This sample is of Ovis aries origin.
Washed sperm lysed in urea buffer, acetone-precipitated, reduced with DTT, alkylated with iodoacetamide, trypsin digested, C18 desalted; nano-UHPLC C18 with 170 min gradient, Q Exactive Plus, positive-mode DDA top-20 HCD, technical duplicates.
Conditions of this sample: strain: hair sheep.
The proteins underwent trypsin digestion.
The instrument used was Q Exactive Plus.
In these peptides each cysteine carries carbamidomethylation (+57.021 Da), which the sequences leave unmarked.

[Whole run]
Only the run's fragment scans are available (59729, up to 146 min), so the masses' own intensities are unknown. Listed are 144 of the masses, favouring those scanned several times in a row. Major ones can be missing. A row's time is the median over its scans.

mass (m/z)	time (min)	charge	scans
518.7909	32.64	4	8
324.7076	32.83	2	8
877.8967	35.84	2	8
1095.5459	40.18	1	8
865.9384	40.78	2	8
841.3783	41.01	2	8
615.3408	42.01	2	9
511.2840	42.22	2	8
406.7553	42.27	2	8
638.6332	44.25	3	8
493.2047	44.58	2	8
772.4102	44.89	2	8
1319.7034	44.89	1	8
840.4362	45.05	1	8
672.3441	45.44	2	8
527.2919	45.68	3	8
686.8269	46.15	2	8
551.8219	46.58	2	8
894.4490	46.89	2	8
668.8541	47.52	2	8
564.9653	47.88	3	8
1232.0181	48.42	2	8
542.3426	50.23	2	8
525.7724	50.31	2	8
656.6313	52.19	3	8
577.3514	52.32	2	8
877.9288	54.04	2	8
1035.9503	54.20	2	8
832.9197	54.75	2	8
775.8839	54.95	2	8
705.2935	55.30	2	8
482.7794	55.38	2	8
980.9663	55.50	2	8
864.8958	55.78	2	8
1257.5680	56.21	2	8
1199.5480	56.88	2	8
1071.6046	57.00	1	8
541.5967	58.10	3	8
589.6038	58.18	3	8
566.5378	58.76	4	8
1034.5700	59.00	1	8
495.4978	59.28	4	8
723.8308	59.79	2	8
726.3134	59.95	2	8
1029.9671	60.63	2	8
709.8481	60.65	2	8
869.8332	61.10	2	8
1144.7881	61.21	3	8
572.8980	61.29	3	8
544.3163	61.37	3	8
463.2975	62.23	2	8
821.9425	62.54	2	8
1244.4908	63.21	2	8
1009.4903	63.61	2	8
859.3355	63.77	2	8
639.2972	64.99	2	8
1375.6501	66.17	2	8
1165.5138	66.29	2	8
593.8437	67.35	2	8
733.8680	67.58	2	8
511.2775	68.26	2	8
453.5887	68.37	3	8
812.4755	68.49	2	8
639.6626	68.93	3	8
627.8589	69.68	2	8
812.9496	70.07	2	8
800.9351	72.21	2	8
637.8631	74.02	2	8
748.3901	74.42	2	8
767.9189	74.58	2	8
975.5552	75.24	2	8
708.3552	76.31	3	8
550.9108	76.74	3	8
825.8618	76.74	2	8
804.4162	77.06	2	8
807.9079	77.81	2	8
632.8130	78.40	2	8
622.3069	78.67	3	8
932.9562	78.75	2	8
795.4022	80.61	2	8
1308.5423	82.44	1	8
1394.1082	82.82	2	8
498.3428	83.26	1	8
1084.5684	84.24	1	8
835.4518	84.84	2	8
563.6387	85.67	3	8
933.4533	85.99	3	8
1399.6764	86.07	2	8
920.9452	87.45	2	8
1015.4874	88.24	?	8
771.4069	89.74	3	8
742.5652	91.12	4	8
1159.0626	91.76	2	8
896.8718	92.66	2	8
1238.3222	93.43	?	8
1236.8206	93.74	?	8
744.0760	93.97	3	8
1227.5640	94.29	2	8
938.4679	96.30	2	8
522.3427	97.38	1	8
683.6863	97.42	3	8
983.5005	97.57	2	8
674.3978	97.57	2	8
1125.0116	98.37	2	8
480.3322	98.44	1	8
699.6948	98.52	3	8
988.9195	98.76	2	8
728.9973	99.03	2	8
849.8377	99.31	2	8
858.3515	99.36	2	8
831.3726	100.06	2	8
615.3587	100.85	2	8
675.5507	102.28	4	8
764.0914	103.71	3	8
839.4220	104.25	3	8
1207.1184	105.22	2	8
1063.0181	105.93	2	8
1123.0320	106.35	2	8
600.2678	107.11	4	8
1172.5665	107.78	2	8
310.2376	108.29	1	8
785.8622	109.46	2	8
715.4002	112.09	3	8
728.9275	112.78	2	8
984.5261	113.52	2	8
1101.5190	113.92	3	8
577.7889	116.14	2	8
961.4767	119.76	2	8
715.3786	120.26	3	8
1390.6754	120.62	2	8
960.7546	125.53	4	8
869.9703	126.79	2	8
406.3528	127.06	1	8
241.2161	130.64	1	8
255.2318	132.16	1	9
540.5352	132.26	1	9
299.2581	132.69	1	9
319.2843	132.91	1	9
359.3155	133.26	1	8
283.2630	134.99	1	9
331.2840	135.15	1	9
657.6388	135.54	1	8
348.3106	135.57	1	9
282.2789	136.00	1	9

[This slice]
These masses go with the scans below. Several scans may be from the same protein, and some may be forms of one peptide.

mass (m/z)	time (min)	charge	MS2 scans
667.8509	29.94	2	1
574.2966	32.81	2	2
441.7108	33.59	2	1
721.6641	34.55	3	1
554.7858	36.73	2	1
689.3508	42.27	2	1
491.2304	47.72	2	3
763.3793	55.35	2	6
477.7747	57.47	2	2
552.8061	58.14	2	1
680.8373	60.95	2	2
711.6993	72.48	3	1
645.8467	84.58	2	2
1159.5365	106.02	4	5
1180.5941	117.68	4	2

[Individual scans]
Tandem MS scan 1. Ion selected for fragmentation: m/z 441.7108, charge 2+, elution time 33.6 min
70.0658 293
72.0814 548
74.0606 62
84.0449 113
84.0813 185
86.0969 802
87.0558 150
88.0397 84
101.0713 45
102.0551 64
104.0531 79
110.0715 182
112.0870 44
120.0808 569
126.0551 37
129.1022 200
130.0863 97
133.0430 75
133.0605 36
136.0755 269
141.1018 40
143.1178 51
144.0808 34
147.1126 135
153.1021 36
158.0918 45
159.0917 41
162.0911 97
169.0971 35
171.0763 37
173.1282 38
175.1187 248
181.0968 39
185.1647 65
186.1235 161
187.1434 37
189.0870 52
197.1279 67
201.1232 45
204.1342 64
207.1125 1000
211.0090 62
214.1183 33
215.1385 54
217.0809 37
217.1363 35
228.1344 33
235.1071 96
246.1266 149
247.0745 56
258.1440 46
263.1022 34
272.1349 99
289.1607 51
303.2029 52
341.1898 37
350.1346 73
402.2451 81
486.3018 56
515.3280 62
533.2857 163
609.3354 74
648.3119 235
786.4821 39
Annotated peaks:
175.1187: y(1) +R
289.1607: y(2) +N
402.2451: y(3) +I
533.2857: y(4) +M
648.3119: y(5) +D
235.1071: b(2) +SF
350.1346: b(3) +D
158.0918: y(1)-NH3
272.1349: y(2)-NH3
207.1125: a(2)
228.1344: int IN
247.0745: int DM
263.1022: int FD
86.0969: L/I immonium
87.0558: N immonium
88.0397: D immonium
104.0531: M immonium
112.0870: R-NH3 immonium
120.0808: F immonium
Top hit: SFDMINR (99%)

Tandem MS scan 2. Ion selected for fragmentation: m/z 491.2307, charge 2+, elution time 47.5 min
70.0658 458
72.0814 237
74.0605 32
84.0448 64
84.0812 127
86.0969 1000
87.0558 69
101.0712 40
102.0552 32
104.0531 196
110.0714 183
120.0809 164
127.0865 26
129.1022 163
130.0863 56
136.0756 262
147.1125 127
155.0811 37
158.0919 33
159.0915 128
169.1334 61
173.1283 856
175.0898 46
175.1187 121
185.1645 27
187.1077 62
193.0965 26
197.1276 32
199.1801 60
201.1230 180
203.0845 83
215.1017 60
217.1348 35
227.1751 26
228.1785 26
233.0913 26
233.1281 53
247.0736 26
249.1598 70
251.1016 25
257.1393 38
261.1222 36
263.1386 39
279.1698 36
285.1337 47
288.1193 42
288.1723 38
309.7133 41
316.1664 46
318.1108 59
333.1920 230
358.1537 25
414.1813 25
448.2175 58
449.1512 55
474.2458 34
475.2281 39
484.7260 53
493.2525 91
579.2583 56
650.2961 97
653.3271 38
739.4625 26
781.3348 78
Annotated peaks:
147.1125: y(1) +K
333.1920: y(2) +W
448.2175: y(3) +D
579.2583: y(4) +M
650.2961: y(5) +A
781.3348: y(6) +M
201.1230: b(2) +SL
129.1022: y(1)-H2O
130.0863: y(1)-NH3
316.1664: y(2)-NH3
173.1283: a(2)
175.0898: int MA-CO
203.0845: int MA
247.0736: int MD
318.1108: int AMD
449.1512: int MAMD
84.0812: K-NH3 immonium
86.0969: L/I immonium
104.0531: M immonium
159.0915: W immonium
Top hit: SLMAMDWK (99%)

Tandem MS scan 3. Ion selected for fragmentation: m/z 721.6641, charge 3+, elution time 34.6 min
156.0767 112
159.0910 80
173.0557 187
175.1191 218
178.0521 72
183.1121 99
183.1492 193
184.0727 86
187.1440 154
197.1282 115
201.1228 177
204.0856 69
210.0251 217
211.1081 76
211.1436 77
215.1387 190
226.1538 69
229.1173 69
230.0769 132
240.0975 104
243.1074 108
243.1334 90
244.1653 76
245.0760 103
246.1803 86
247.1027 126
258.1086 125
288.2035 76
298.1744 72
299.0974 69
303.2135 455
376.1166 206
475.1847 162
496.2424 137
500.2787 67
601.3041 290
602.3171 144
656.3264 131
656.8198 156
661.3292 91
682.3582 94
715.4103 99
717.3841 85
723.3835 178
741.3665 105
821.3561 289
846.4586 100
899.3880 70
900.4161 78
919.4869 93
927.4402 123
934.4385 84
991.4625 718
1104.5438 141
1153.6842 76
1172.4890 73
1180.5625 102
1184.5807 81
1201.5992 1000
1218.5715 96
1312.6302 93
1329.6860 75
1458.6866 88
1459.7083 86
Annotated peaks:
175.1191: y(1) +R
303.2135: y(2) +K
661.3292: y(5) +NED
821.3561: y(6) +C
934.4385: y(7) +I
991.4625: y(8) +G
1104.5438: y(9) +I
1201.5992: y(10) +P
601.3041: y(10)++
173.0557: b(2) +DG
230.0769: b(3) +G
1184.5807: y(10)-NH3
1312.6302: y(11)-NH3
656.3264: y(11)-H2O++
656.8198: y(11)-NH3++
183.1492: int PI-CO
187.1440: int TI-CO
197.1282: int TI-H2O
211.1436: int PI
215.1387: int TI
240.0975: int EQ-H2O
243.1334: int IE
245.0760: int ED
258.1086: int EQ
Top hit: DGGCTTIEQPIGICNEDKR (99%)

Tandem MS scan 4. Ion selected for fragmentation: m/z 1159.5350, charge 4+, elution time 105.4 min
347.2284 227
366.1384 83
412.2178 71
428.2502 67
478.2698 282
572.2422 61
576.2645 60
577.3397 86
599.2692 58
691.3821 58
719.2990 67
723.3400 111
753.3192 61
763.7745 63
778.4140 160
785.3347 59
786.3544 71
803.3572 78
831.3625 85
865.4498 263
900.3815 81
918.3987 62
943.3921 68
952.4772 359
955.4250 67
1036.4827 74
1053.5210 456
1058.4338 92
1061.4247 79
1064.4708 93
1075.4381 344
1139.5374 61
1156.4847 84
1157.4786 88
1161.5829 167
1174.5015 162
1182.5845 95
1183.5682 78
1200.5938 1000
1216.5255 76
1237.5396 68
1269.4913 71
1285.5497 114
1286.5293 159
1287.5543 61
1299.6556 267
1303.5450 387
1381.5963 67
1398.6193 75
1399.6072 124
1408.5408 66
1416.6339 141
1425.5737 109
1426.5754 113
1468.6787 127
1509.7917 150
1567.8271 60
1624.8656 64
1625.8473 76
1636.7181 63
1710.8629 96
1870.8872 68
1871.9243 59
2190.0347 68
Annotated peaks: none
Top hit: unidentified

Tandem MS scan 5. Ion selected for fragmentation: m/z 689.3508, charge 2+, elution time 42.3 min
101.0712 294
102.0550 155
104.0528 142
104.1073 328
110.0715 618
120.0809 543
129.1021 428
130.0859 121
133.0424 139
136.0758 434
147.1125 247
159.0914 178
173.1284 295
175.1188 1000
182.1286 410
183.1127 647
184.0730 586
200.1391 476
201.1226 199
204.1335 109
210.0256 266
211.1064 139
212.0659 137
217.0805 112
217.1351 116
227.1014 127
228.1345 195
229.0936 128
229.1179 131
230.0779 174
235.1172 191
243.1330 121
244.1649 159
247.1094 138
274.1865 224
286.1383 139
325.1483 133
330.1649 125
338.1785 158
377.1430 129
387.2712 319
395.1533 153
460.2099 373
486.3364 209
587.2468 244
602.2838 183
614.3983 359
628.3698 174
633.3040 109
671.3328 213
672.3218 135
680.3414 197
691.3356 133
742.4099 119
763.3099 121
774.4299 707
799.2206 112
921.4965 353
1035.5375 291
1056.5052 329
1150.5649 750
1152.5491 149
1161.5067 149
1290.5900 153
Annotated peaks:
175.1188: y(1) +R
274.1865: y(2) +V
387.2712: y(3) +I
486.3364: y(4) +V
614.3983: y(5) +Q
774.4299: y(6) +C
921.4965: y(7) +F
1035.5375: y(8) +N
1150.5649: y(9) +D
228.1345: b(2) +QV
211.1064: b(2)-NH3
325.1483: b(3)-H2O
587.2468: b(5)-NH3
101.0712: a(1)
200.1391: a(2)
680.3414: prec-H2O++
377.1430: int DNF
120.0809: F immonium
133.0424: C(cam) immonium
Top hit: QVDNFCQVIVR (99%)

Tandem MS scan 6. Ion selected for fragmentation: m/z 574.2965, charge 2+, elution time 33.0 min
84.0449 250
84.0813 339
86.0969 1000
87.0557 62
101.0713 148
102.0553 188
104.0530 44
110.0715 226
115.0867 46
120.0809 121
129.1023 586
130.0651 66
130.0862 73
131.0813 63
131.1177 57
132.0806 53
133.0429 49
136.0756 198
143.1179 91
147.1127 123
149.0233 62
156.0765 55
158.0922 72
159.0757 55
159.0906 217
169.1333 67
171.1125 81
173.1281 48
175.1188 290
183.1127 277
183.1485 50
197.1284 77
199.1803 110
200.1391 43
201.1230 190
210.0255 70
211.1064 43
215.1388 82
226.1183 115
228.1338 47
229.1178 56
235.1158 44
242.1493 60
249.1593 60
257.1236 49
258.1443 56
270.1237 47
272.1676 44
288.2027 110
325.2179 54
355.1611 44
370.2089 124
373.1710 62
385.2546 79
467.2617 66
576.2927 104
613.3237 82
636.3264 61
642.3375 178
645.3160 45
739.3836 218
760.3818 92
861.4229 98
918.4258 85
Annotated peaks: none
Top hit: no confident match

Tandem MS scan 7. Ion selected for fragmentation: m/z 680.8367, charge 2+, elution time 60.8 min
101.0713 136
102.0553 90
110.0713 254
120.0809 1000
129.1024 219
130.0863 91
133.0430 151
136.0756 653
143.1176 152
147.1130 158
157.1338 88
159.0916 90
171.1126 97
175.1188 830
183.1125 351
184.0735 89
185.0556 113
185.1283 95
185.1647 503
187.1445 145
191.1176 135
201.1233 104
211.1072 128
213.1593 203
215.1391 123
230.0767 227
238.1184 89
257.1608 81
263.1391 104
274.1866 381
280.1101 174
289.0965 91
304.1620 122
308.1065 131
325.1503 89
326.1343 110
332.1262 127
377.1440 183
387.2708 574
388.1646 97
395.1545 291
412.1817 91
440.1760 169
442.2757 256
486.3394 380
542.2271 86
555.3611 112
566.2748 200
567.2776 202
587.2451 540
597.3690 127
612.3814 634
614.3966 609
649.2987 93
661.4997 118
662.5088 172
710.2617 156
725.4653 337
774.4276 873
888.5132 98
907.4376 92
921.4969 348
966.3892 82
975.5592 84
Relative to scan 5, this peptide measures about 17.03 Da lighter. Recurring here: scan 5's y(1), y(2), y(3), y(4), y(5), y(6) and y(7). Moved by the same mass: scan 5's b(2) to 211.1072.
Annotated peaks:
175.1188: y(1) +R
274.1866: y(2) +V
387.2708: y(3) +I
486.3394: y(4) +V
614.3966: y(5) +Q
774.4276: y(6) +C
921.4969: y(7) +F
211.1072: b(2) +[Gln->pyro-Glu]-QV
326.1343: b(3) +D
440.1760: b(4) +N
587.2451: b(5) +F
257.1608: y(2)-NH3
597.3690: y(5)-NH3
567.2776: y(9)-NH3++
183.1125: a(2)
412.1817: a(4)
185.1647: int VI-CO
213.1593: int VI
230.0767: int DN
280.1101: int FC-CO
289.0965: int CQ
308.1065: int FC
377.1440: int DNF
388.1646: int CQV
101.0713: Q immonium
120.0809: F immonium
133.0430: C(cam) immonium
Top hit: [Gln->pyro-Glu]-QVDNFCQVIVR (99%)

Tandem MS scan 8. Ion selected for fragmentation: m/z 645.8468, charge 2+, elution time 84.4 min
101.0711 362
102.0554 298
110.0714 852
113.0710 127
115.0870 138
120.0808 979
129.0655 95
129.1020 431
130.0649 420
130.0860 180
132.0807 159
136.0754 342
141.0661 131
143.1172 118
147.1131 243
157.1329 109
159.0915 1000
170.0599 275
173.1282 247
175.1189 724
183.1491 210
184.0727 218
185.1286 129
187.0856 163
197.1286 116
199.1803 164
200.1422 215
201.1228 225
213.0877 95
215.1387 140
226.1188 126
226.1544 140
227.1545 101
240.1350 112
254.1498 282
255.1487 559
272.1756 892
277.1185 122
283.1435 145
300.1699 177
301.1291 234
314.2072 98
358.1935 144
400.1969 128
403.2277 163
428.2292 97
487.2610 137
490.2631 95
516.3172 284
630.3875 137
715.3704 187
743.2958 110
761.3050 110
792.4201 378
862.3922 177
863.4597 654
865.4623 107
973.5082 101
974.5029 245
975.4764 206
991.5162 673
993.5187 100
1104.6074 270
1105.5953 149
Annotated peaks:
175.1189: y(1) +R
403.2277: y(3) +LD
516.3172: y(4) +L
792.4201: y(6) +FE
863.4597: y(7) +A
991.5162: y(8) +Q
1104.6074: y(9) +L
300.1699: b(2) +WL
428.2292: b(3) +Q
973.5082: y(8)-H2O
974.5029: y(8)-NH3
487.2610: y(8)-H2O++
272.1756: a(2)
277.1185: int FE
101.0711: Q immonium
102.0554: E immonium
120.0808: F immonium
159.0915: W immonium
Top hit: WLQAFELLDR (99%)

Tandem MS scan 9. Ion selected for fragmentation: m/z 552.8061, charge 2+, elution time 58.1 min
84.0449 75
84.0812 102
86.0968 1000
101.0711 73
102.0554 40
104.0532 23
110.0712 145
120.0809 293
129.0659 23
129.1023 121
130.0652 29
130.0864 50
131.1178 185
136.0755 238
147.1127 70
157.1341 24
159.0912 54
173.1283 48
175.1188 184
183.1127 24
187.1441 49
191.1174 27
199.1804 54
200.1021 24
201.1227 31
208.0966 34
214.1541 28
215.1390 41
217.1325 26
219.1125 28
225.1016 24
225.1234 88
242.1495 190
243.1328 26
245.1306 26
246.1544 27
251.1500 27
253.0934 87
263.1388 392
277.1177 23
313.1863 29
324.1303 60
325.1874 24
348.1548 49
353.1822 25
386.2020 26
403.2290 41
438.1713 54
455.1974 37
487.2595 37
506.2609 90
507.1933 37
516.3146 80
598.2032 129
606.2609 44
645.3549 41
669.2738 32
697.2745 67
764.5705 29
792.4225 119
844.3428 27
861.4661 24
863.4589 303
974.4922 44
Compared with scan 8, this peptide measures about 186.08 Da lighter. Recurring here: scan 8's y(1), y(3), y(4), y(6) and y(7). Shifted by that mass: scan 8's b(3) to 242.1495 (b(2) here).
Annotated peaks:
175.1188: y(1) +R
403.2290: y(3) +LD
516.3146: y(4) +L
645.3549: y(5) +E
792.4225: y(6) +F
863.4589: y(7) +A
242.1495: b(2) +LQ
313.1863: b(3) +A
386.2020: y(3)-NH3
974.4922: y(8)-NH3
487.2595: y(8)-H2O++
225.1234: b(2)-NH3
214.1541: a(2)
191.1174: int AF-CO
200.1021: int QA
215.1390: int EL-CO
219.1125: int AF
243.1328: int EL
277.1177: int FE
348.1548: int AFE
84.0449: E-H2O immonium
86.0968: L/I immonium
101.0711: Q immonium
102.0554: E immonium
120.0809: F immonium
Top hit: LQAFELLDR (99%)

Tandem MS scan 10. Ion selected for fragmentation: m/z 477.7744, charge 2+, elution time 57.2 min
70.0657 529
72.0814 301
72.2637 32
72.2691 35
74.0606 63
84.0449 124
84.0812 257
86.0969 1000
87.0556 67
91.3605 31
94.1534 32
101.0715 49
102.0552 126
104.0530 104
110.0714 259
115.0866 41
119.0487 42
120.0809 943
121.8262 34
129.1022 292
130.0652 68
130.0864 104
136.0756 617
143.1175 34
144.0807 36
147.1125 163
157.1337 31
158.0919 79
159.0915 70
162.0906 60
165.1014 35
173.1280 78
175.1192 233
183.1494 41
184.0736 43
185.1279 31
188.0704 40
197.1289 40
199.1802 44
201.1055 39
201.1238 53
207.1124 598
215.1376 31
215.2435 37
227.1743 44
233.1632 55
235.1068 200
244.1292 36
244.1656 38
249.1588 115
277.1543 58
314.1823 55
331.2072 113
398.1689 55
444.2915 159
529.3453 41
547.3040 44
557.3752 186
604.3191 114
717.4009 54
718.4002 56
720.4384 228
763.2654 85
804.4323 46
Annotated peaks:
175.1192: y(1) +R
331.2072: y(3) +GV
444.2915: y(4) +L
557.3752: y(5) +L
720.4384: y(6) +Y
235.1068: b(2) +SF
398.1689: b(3) +Y
158.0919: y(1)-NH3
314.1823: y(3)-NH3
207.1124: a(2)
199.1802: int LL-CO
227.1743: int LL
249.1588: int YL-CO
277.1543: int YL
72.0814: V immonium
86.0969: L/I immonium
120.0809: F immonium
136.0756: Y immonium
Top hit: SFYLLGVR (99%)

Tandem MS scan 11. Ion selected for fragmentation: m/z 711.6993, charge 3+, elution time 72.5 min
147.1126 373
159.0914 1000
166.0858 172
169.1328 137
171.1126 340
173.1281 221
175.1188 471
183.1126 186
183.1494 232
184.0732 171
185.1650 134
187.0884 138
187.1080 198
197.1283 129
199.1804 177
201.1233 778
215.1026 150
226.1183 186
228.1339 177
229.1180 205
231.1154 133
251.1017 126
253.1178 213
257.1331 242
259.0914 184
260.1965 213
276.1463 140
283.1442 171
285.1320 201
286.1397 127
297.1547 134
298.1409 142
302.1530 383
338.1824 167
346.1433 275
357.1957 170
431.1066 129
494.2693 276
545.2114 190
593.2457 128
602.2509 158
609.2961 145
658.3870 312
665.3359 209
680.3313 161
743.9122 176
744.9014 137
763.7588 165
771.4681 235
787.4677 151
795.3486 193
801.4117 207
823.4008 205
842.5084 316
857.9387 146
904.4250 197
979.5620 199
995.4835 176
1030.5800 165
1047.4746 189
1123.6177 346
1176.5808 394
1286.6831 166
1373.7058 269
Annotated peaks:
147.1126: y(1) +K
260.1965: y(2) +L
658.3870: y(6)
771.4681: y(7) +L
842.5084: y(8) +A
979.5620: y(9) +H
1123.6177: y(11) +GS
1286.6831: y(12) +Y
1373.7058: y(13) +S
801.4117: y(15)++ +DL
171.1126: b(2) +LG
302.1530: b(3) +M
346.1433: int MVD
Top hit: LGMMVDLSYGSHALAQQALK (99%)

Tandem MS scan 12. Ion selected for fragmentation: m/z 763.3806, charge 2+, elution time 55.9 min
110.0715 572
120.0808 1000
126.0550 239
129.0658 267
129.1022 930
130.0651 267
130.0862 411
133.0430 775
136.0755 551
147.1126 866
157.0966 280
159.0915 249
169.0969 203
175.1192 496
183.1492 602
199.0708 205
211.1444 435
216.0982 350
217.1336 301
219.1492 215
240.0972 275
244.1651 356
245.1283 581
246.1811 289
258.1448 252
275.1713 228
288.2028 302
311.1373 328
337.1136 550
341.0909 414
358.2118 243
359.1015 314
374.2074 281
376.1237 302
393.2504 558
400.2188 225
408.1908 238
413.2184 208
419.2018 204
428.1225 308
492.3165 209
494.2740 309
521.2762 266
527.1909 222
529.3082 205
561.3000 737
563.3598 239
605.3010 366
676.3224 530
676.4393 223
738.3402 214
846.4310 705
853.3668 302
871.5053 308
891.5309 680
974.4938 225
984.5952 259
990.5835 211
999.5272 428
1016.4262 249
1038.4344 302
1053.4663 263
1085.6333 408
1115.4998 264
Annotated peaks:
147.1126: y(1) +K
246.1811: y(2) +V
393.2504: y(3) +F
492.3165: y(4) +V
563.3598: y(5) +A
676.4393: y(6) +L
891.5309: y(8) +SQ
216.0982: b(2) +QS
376.1237: b(3) +C
129.1022: y(1)-H2O
130.0862: y(1)-NH3
199.0708: b(2)-NH3
359.1015: b(3)-NH3
1016.4262: b(9)-H2O
1115.4998: b(10)-H2O
400.2188: int SQLA
120.0808: F immonium
133.0430: C(cam) immonium
Top hit: QSCCVSQLAVFVK (99%)

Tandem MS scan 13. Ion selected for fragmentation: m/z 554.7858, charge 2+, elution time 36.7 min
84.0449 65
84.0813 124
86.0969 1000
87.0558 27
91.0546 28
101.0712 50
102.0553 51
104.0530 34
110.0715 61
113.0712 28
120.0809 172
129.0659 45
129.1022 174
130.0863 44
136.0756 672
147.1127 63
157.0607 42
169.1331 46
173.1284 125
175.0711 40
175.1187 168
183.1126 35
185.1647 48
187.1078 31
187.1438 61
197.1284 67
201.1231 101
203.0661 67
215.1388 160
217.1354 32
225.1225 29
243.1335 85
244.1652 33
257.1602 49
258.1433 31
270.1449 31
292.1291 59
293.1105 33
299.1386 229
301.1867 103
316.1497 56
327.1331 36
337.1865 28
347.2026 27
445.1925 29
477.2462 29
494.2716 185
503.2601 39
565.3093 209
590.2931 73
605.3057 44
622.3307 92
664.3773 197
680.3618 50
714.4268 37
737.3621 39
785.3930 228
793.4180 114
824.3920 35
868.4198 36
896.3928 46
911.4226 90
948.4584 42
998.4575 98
Annotated peaks:
175.1187: y(1) +R
494.2716: y(4) +GYV
565.3093: y(5) +A
664.3773: y(6) +V
793.4180: y(7) +E
203.0661: b(2) +SD
316.1497: b(3) +L
445.1925: b(4) +E
257.1602: y(2)-NH3
477.2462: y(4)-NH3
175.0711: a(2)
101.0712: int AG-CO
129.0659: int AG
215.1388: int LE-CO
225.1225: int LE-H2O
243.1335: int LE
292.1291: int AGY
84.0449: E-H2O immonium
86.0969: L/I immonium
102.0553: E immonium
136.0756: Y immonium
Top hit: SDLEVAGYVR (99%)

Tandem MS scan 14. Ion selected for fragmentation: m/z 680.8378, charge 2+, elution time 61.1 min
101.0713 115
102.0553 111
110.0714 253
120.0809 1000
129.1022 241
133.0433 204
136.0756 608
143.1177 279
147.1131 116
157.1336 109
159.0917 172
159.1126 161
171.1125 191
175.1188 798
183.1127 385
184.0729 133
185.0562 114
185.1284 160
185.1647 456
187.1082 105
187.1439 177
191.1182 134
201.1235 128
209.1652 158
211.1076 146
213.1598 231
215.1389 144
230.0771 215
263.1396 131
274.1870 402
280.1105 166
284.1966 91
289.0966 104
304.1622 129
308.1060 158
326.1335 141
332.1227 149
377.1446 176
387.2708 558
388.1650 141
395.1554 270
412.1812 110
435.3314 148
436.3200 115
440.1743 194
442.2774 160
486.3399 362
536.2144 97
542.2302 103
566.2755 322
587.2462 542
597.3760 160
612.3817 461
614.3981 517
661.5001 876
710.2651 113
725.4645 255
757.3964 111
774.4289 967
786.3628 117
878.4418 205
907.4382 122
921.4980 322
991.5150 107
The same precursor as scan 7 and at about the same time. The peaks in common include that scan's b(5), y(1), y(2), y(3), y(4), y(5), y(6) and y(7).
Annotated peaks:
175.1188: y(1) +R
274.1870: y(2) +V
387.2708: y(3) +I
486.3399: y(4) +V
614.3981: y(5) +Q
774.4289: y(6) +C
921.4980: y(7) +F
211.1076: b(2) +[Gln->pyro-Glu]-QV
326.1335: b(3) +D
440.1743: b(4) +N
587.2462: b(5) +F
597.3760: y(5)-NH3
757.3964: y(6)-NH3
183.1127: a(2)
412.1812: a(4)
185.1647: int VI-CO
213.1598: int VI
230.0771: int DN
280.1105: int FC-CO
289.0966: int CQ
308.1060: int FC
377.1446: int DNF
388.1650: int CQV
101.0713: Q immonium
120.0809: F immonium
133.0433: C(cam) immonium
Top hit: [Gln->pyro-Glu]-QVDNFCQVIVR (99%)

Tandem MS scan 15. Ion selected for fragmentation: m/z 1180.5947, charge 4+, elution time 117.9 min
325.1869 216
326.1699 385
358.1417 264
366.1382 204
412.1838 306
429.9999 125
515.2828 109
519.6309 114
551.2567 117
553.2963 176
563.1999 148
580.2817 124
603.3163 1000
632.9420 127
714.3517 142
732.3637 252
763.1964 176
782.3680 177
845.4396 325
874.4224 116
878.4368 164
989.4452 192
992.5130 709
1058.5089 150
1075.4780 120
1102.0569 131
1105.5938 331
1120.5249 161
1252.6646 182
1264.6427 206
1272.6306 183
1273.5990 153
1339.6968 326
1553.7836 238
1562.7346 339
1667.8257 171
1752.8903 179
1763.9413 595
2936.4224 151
Annotated peaks: none
Top hit: not identified

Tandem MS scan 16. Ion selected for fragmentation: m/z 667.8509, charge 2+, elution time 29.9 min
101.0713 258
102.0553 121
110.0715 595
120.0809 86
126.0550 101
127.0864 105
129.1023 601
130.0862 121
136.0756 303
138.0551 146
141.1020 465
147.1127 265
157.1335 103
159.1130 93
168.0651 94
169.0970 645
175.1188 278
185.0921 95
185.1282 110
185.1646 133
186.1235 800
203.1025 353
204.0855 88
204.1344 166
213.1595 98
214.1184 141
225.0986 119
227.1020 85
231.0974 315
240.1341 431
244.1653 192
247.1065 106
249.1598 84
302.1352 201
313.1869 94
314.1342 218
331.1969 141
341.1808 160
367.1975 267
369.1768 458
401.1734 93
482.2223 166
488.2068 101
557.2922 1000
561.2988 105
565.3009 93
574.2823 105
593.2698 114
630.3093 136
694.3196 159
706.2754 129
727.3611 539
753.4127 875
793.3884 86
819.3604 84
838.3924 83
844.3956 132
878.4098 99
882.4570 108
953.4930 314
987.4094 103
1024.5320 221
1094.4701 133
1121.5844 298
Annotated peaks:
147.1127: y(1) +K
244.1653: y(2) +P
331.1969: y(3) +S
557.2922: y(5) +PE
753.4127: y(7) +PV
882.4570: y(8) +E
953.4930: y(9) +A
1024.5320: y(10) +A
1121.5844: y(11) +P
561.2988: y(11)++
214.1184: b(2) +NV
129.1023: y(1)-H2O
130.0862: y(1)-NH3
313.1869: y(3)-H2O
186.1235: a(2)
240.1341: int PAA
314.1342: int PES
369.1768: int PAAE
565.3009: int PAAEPV
102.0553: E immonium
Top hit: NVPAAEPVPESPK (99%)

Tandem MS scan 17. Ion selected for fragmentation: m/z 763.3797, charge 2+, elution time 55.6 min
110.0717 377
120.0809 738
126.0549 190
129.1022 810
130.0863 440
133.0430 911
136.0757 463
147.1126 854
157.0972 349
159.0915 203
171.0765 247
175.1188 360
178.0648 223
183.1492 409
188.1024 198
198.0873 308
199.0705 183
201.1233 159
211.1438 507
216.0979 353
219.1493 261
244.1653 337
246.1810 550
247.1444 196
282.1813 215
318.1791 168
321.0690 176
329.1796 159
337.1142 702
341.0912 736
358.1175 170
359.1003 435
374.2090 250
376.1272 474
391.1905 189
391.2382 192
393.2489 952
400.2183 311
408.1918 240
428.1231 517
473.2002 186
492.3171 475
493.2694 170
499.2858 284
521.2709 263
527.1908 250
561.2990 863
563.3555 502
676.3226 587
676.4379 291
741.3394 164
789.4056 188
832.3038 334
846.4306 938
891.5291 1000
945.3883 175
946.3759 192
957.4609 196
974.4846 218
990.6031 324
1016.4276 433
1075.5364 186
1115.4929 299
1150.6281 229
The same precursor as scan 12 and at about the same time. Shared peaks include that scan's b(3), y(1), y(2), y(3), y(4), y(5), y(6) and y(8).
Annotated peaks:
147.1126: y(1) +K
246.1810: y(2) +V
393.2489: y(3) +F
492.3171: y(4) +V
563.3555: y(5) +A
676.4379: y(6) +L
891.5291: y(8) +SQ
990.6031: y(9) +V
1150.6281: y(10) +C
216.0979: b(2) +QS
376.1272: b(3) +C
129.1022: y(1)-H2O
130.0863: y(1)-NH3
198.0873: b(2)-H2O
199.0705: b(2)-NH3
358.1175: b(3)-H2O
359.1003: b(3)-NH3
832.3038: b(7)-H2O
945.3883: b(8)-H2O
946.3759: b(8)-NH3
1016.4276: b(9)-H2O
1115.4929: b(10)-H2O
188.1024: a(2)
219.1493: int VF-CO
247.1444: int VF
318.1791: int AVF
321.0690: int CC
329.1796: int SQL
400.2183: int SQLA
120.0809: F immonium
133.0430: C(cam) immonium
Top hit: QSCCVSQLAVFVK (99%)

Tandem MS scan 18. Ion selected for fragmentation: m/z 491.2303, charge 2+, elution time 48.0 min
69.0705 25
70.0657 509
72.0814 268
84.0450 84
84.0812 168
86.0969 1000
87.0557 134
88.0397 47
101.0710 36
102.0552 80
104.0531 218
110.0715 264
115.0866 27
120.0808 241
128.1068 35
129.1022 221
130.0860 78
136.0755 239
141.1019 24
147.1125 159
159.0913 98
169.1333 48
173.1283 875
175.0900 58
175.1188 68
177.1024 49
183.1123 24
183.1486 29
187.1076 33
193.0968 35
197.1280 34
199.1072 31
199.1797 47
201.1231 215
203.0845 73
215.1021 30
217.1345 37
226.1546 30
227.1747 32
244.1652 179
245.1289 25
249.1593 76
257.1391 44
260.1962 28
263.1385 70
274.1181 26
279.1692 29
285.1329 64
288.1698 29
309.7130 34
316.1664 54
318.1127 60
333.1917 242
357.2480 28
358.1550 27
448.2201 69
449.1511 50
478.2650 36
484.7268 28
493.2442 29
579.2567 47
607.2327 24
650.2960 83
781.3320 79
The same precursor as scan 2 and at about the same time. The peaks in common include that scan's b(2), y(1), y(2), y(3), y(4), y(5) and y(6).
Annotated peaks:
147.1125: y(1) +K
333.1917: y(2) +W
448.2201: y(3) +D
579.2567: y(4) +M
650.2960: y(5) +A
781.3320: y(6) +M
201.1231: b(2) +SL
129.1022: y(1)-H2O
130.0860: y(1)-NH3
316.1664: y(2)-NH3
183.1123: b(2)-H2O
173.1283: a(2)
175.0900: int MA-CO
203.0845: int MA
318.1127: int AMD
449.1511: int MAMD
84.0812: K-NH3 immonium
86.0969: L/I immonium
88.0397: D immonium
104.0531: M immonium
159.0913: W immonium
Top hit: SLMAMDWK (99%)

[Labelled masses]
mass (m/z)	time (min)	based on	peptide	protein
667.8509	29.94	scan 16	NVPAAEPVPESPK	AK2
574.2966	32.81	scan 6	unlabelled	-
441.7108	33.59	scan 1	SFDMINR	Carboxypeptidase (A0A836D6D6)
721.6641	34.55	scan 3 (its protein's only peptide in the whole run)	DGGCTTIEQPIGICNEDKR	Beta defensin OBD130 (W5P8W3) (rests on one peptide)
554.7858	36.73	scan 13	SDLEVAGYVR	Carboxypeptidase (A0A836D6D6)
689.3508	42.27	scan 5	QVDNFCQVIVR	Carboxypeptidase (A0A836D6D6)
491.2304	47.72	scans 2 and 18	SLMAMDWK	Carboxypeptidase (A0A836D6D6)
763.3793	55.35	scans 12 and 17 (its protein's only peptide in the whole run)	QSCCVSQLAVFVK	Uncharacterized protein (A0AC11CX38) (rests on one peptide)
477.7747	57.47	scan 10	SFYLLGVR	DPEP3
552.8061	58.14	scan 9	LQAFELLDR	Carboxypeptidase (A0A836D6D6)
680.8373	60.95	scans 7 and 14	[Gln->pyro-Glu]-QVDNFCQVIVR	Carboxypeptidase (A0A836D6D6)
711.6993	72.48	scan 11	LGMMVDLSYGSHALAQQALK	DPEP3
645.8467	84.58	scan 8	WLQAFELLDR	Carboxypeptidase (A0A836D6D6)
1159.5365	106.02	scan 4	unlabelled	-
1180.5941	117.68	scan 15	unlabelled	-

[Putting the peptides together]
- Scans 1, 2, 5, 7, 8, 9, 13, 14 and 18: 6 peptides of Carboxypeptidase (JEQ12_015577, A0A836D6D6). These scans cover residues 395-404, 511-518, 536-556 and 570-576 of its 586 residues.
- Scans 10 and 11: 2 peptides of Dipeptidase 3 (DPEP3, A0AC11B3Q3). These scans cover residues 203-210 and 253-272 of its 482 residues.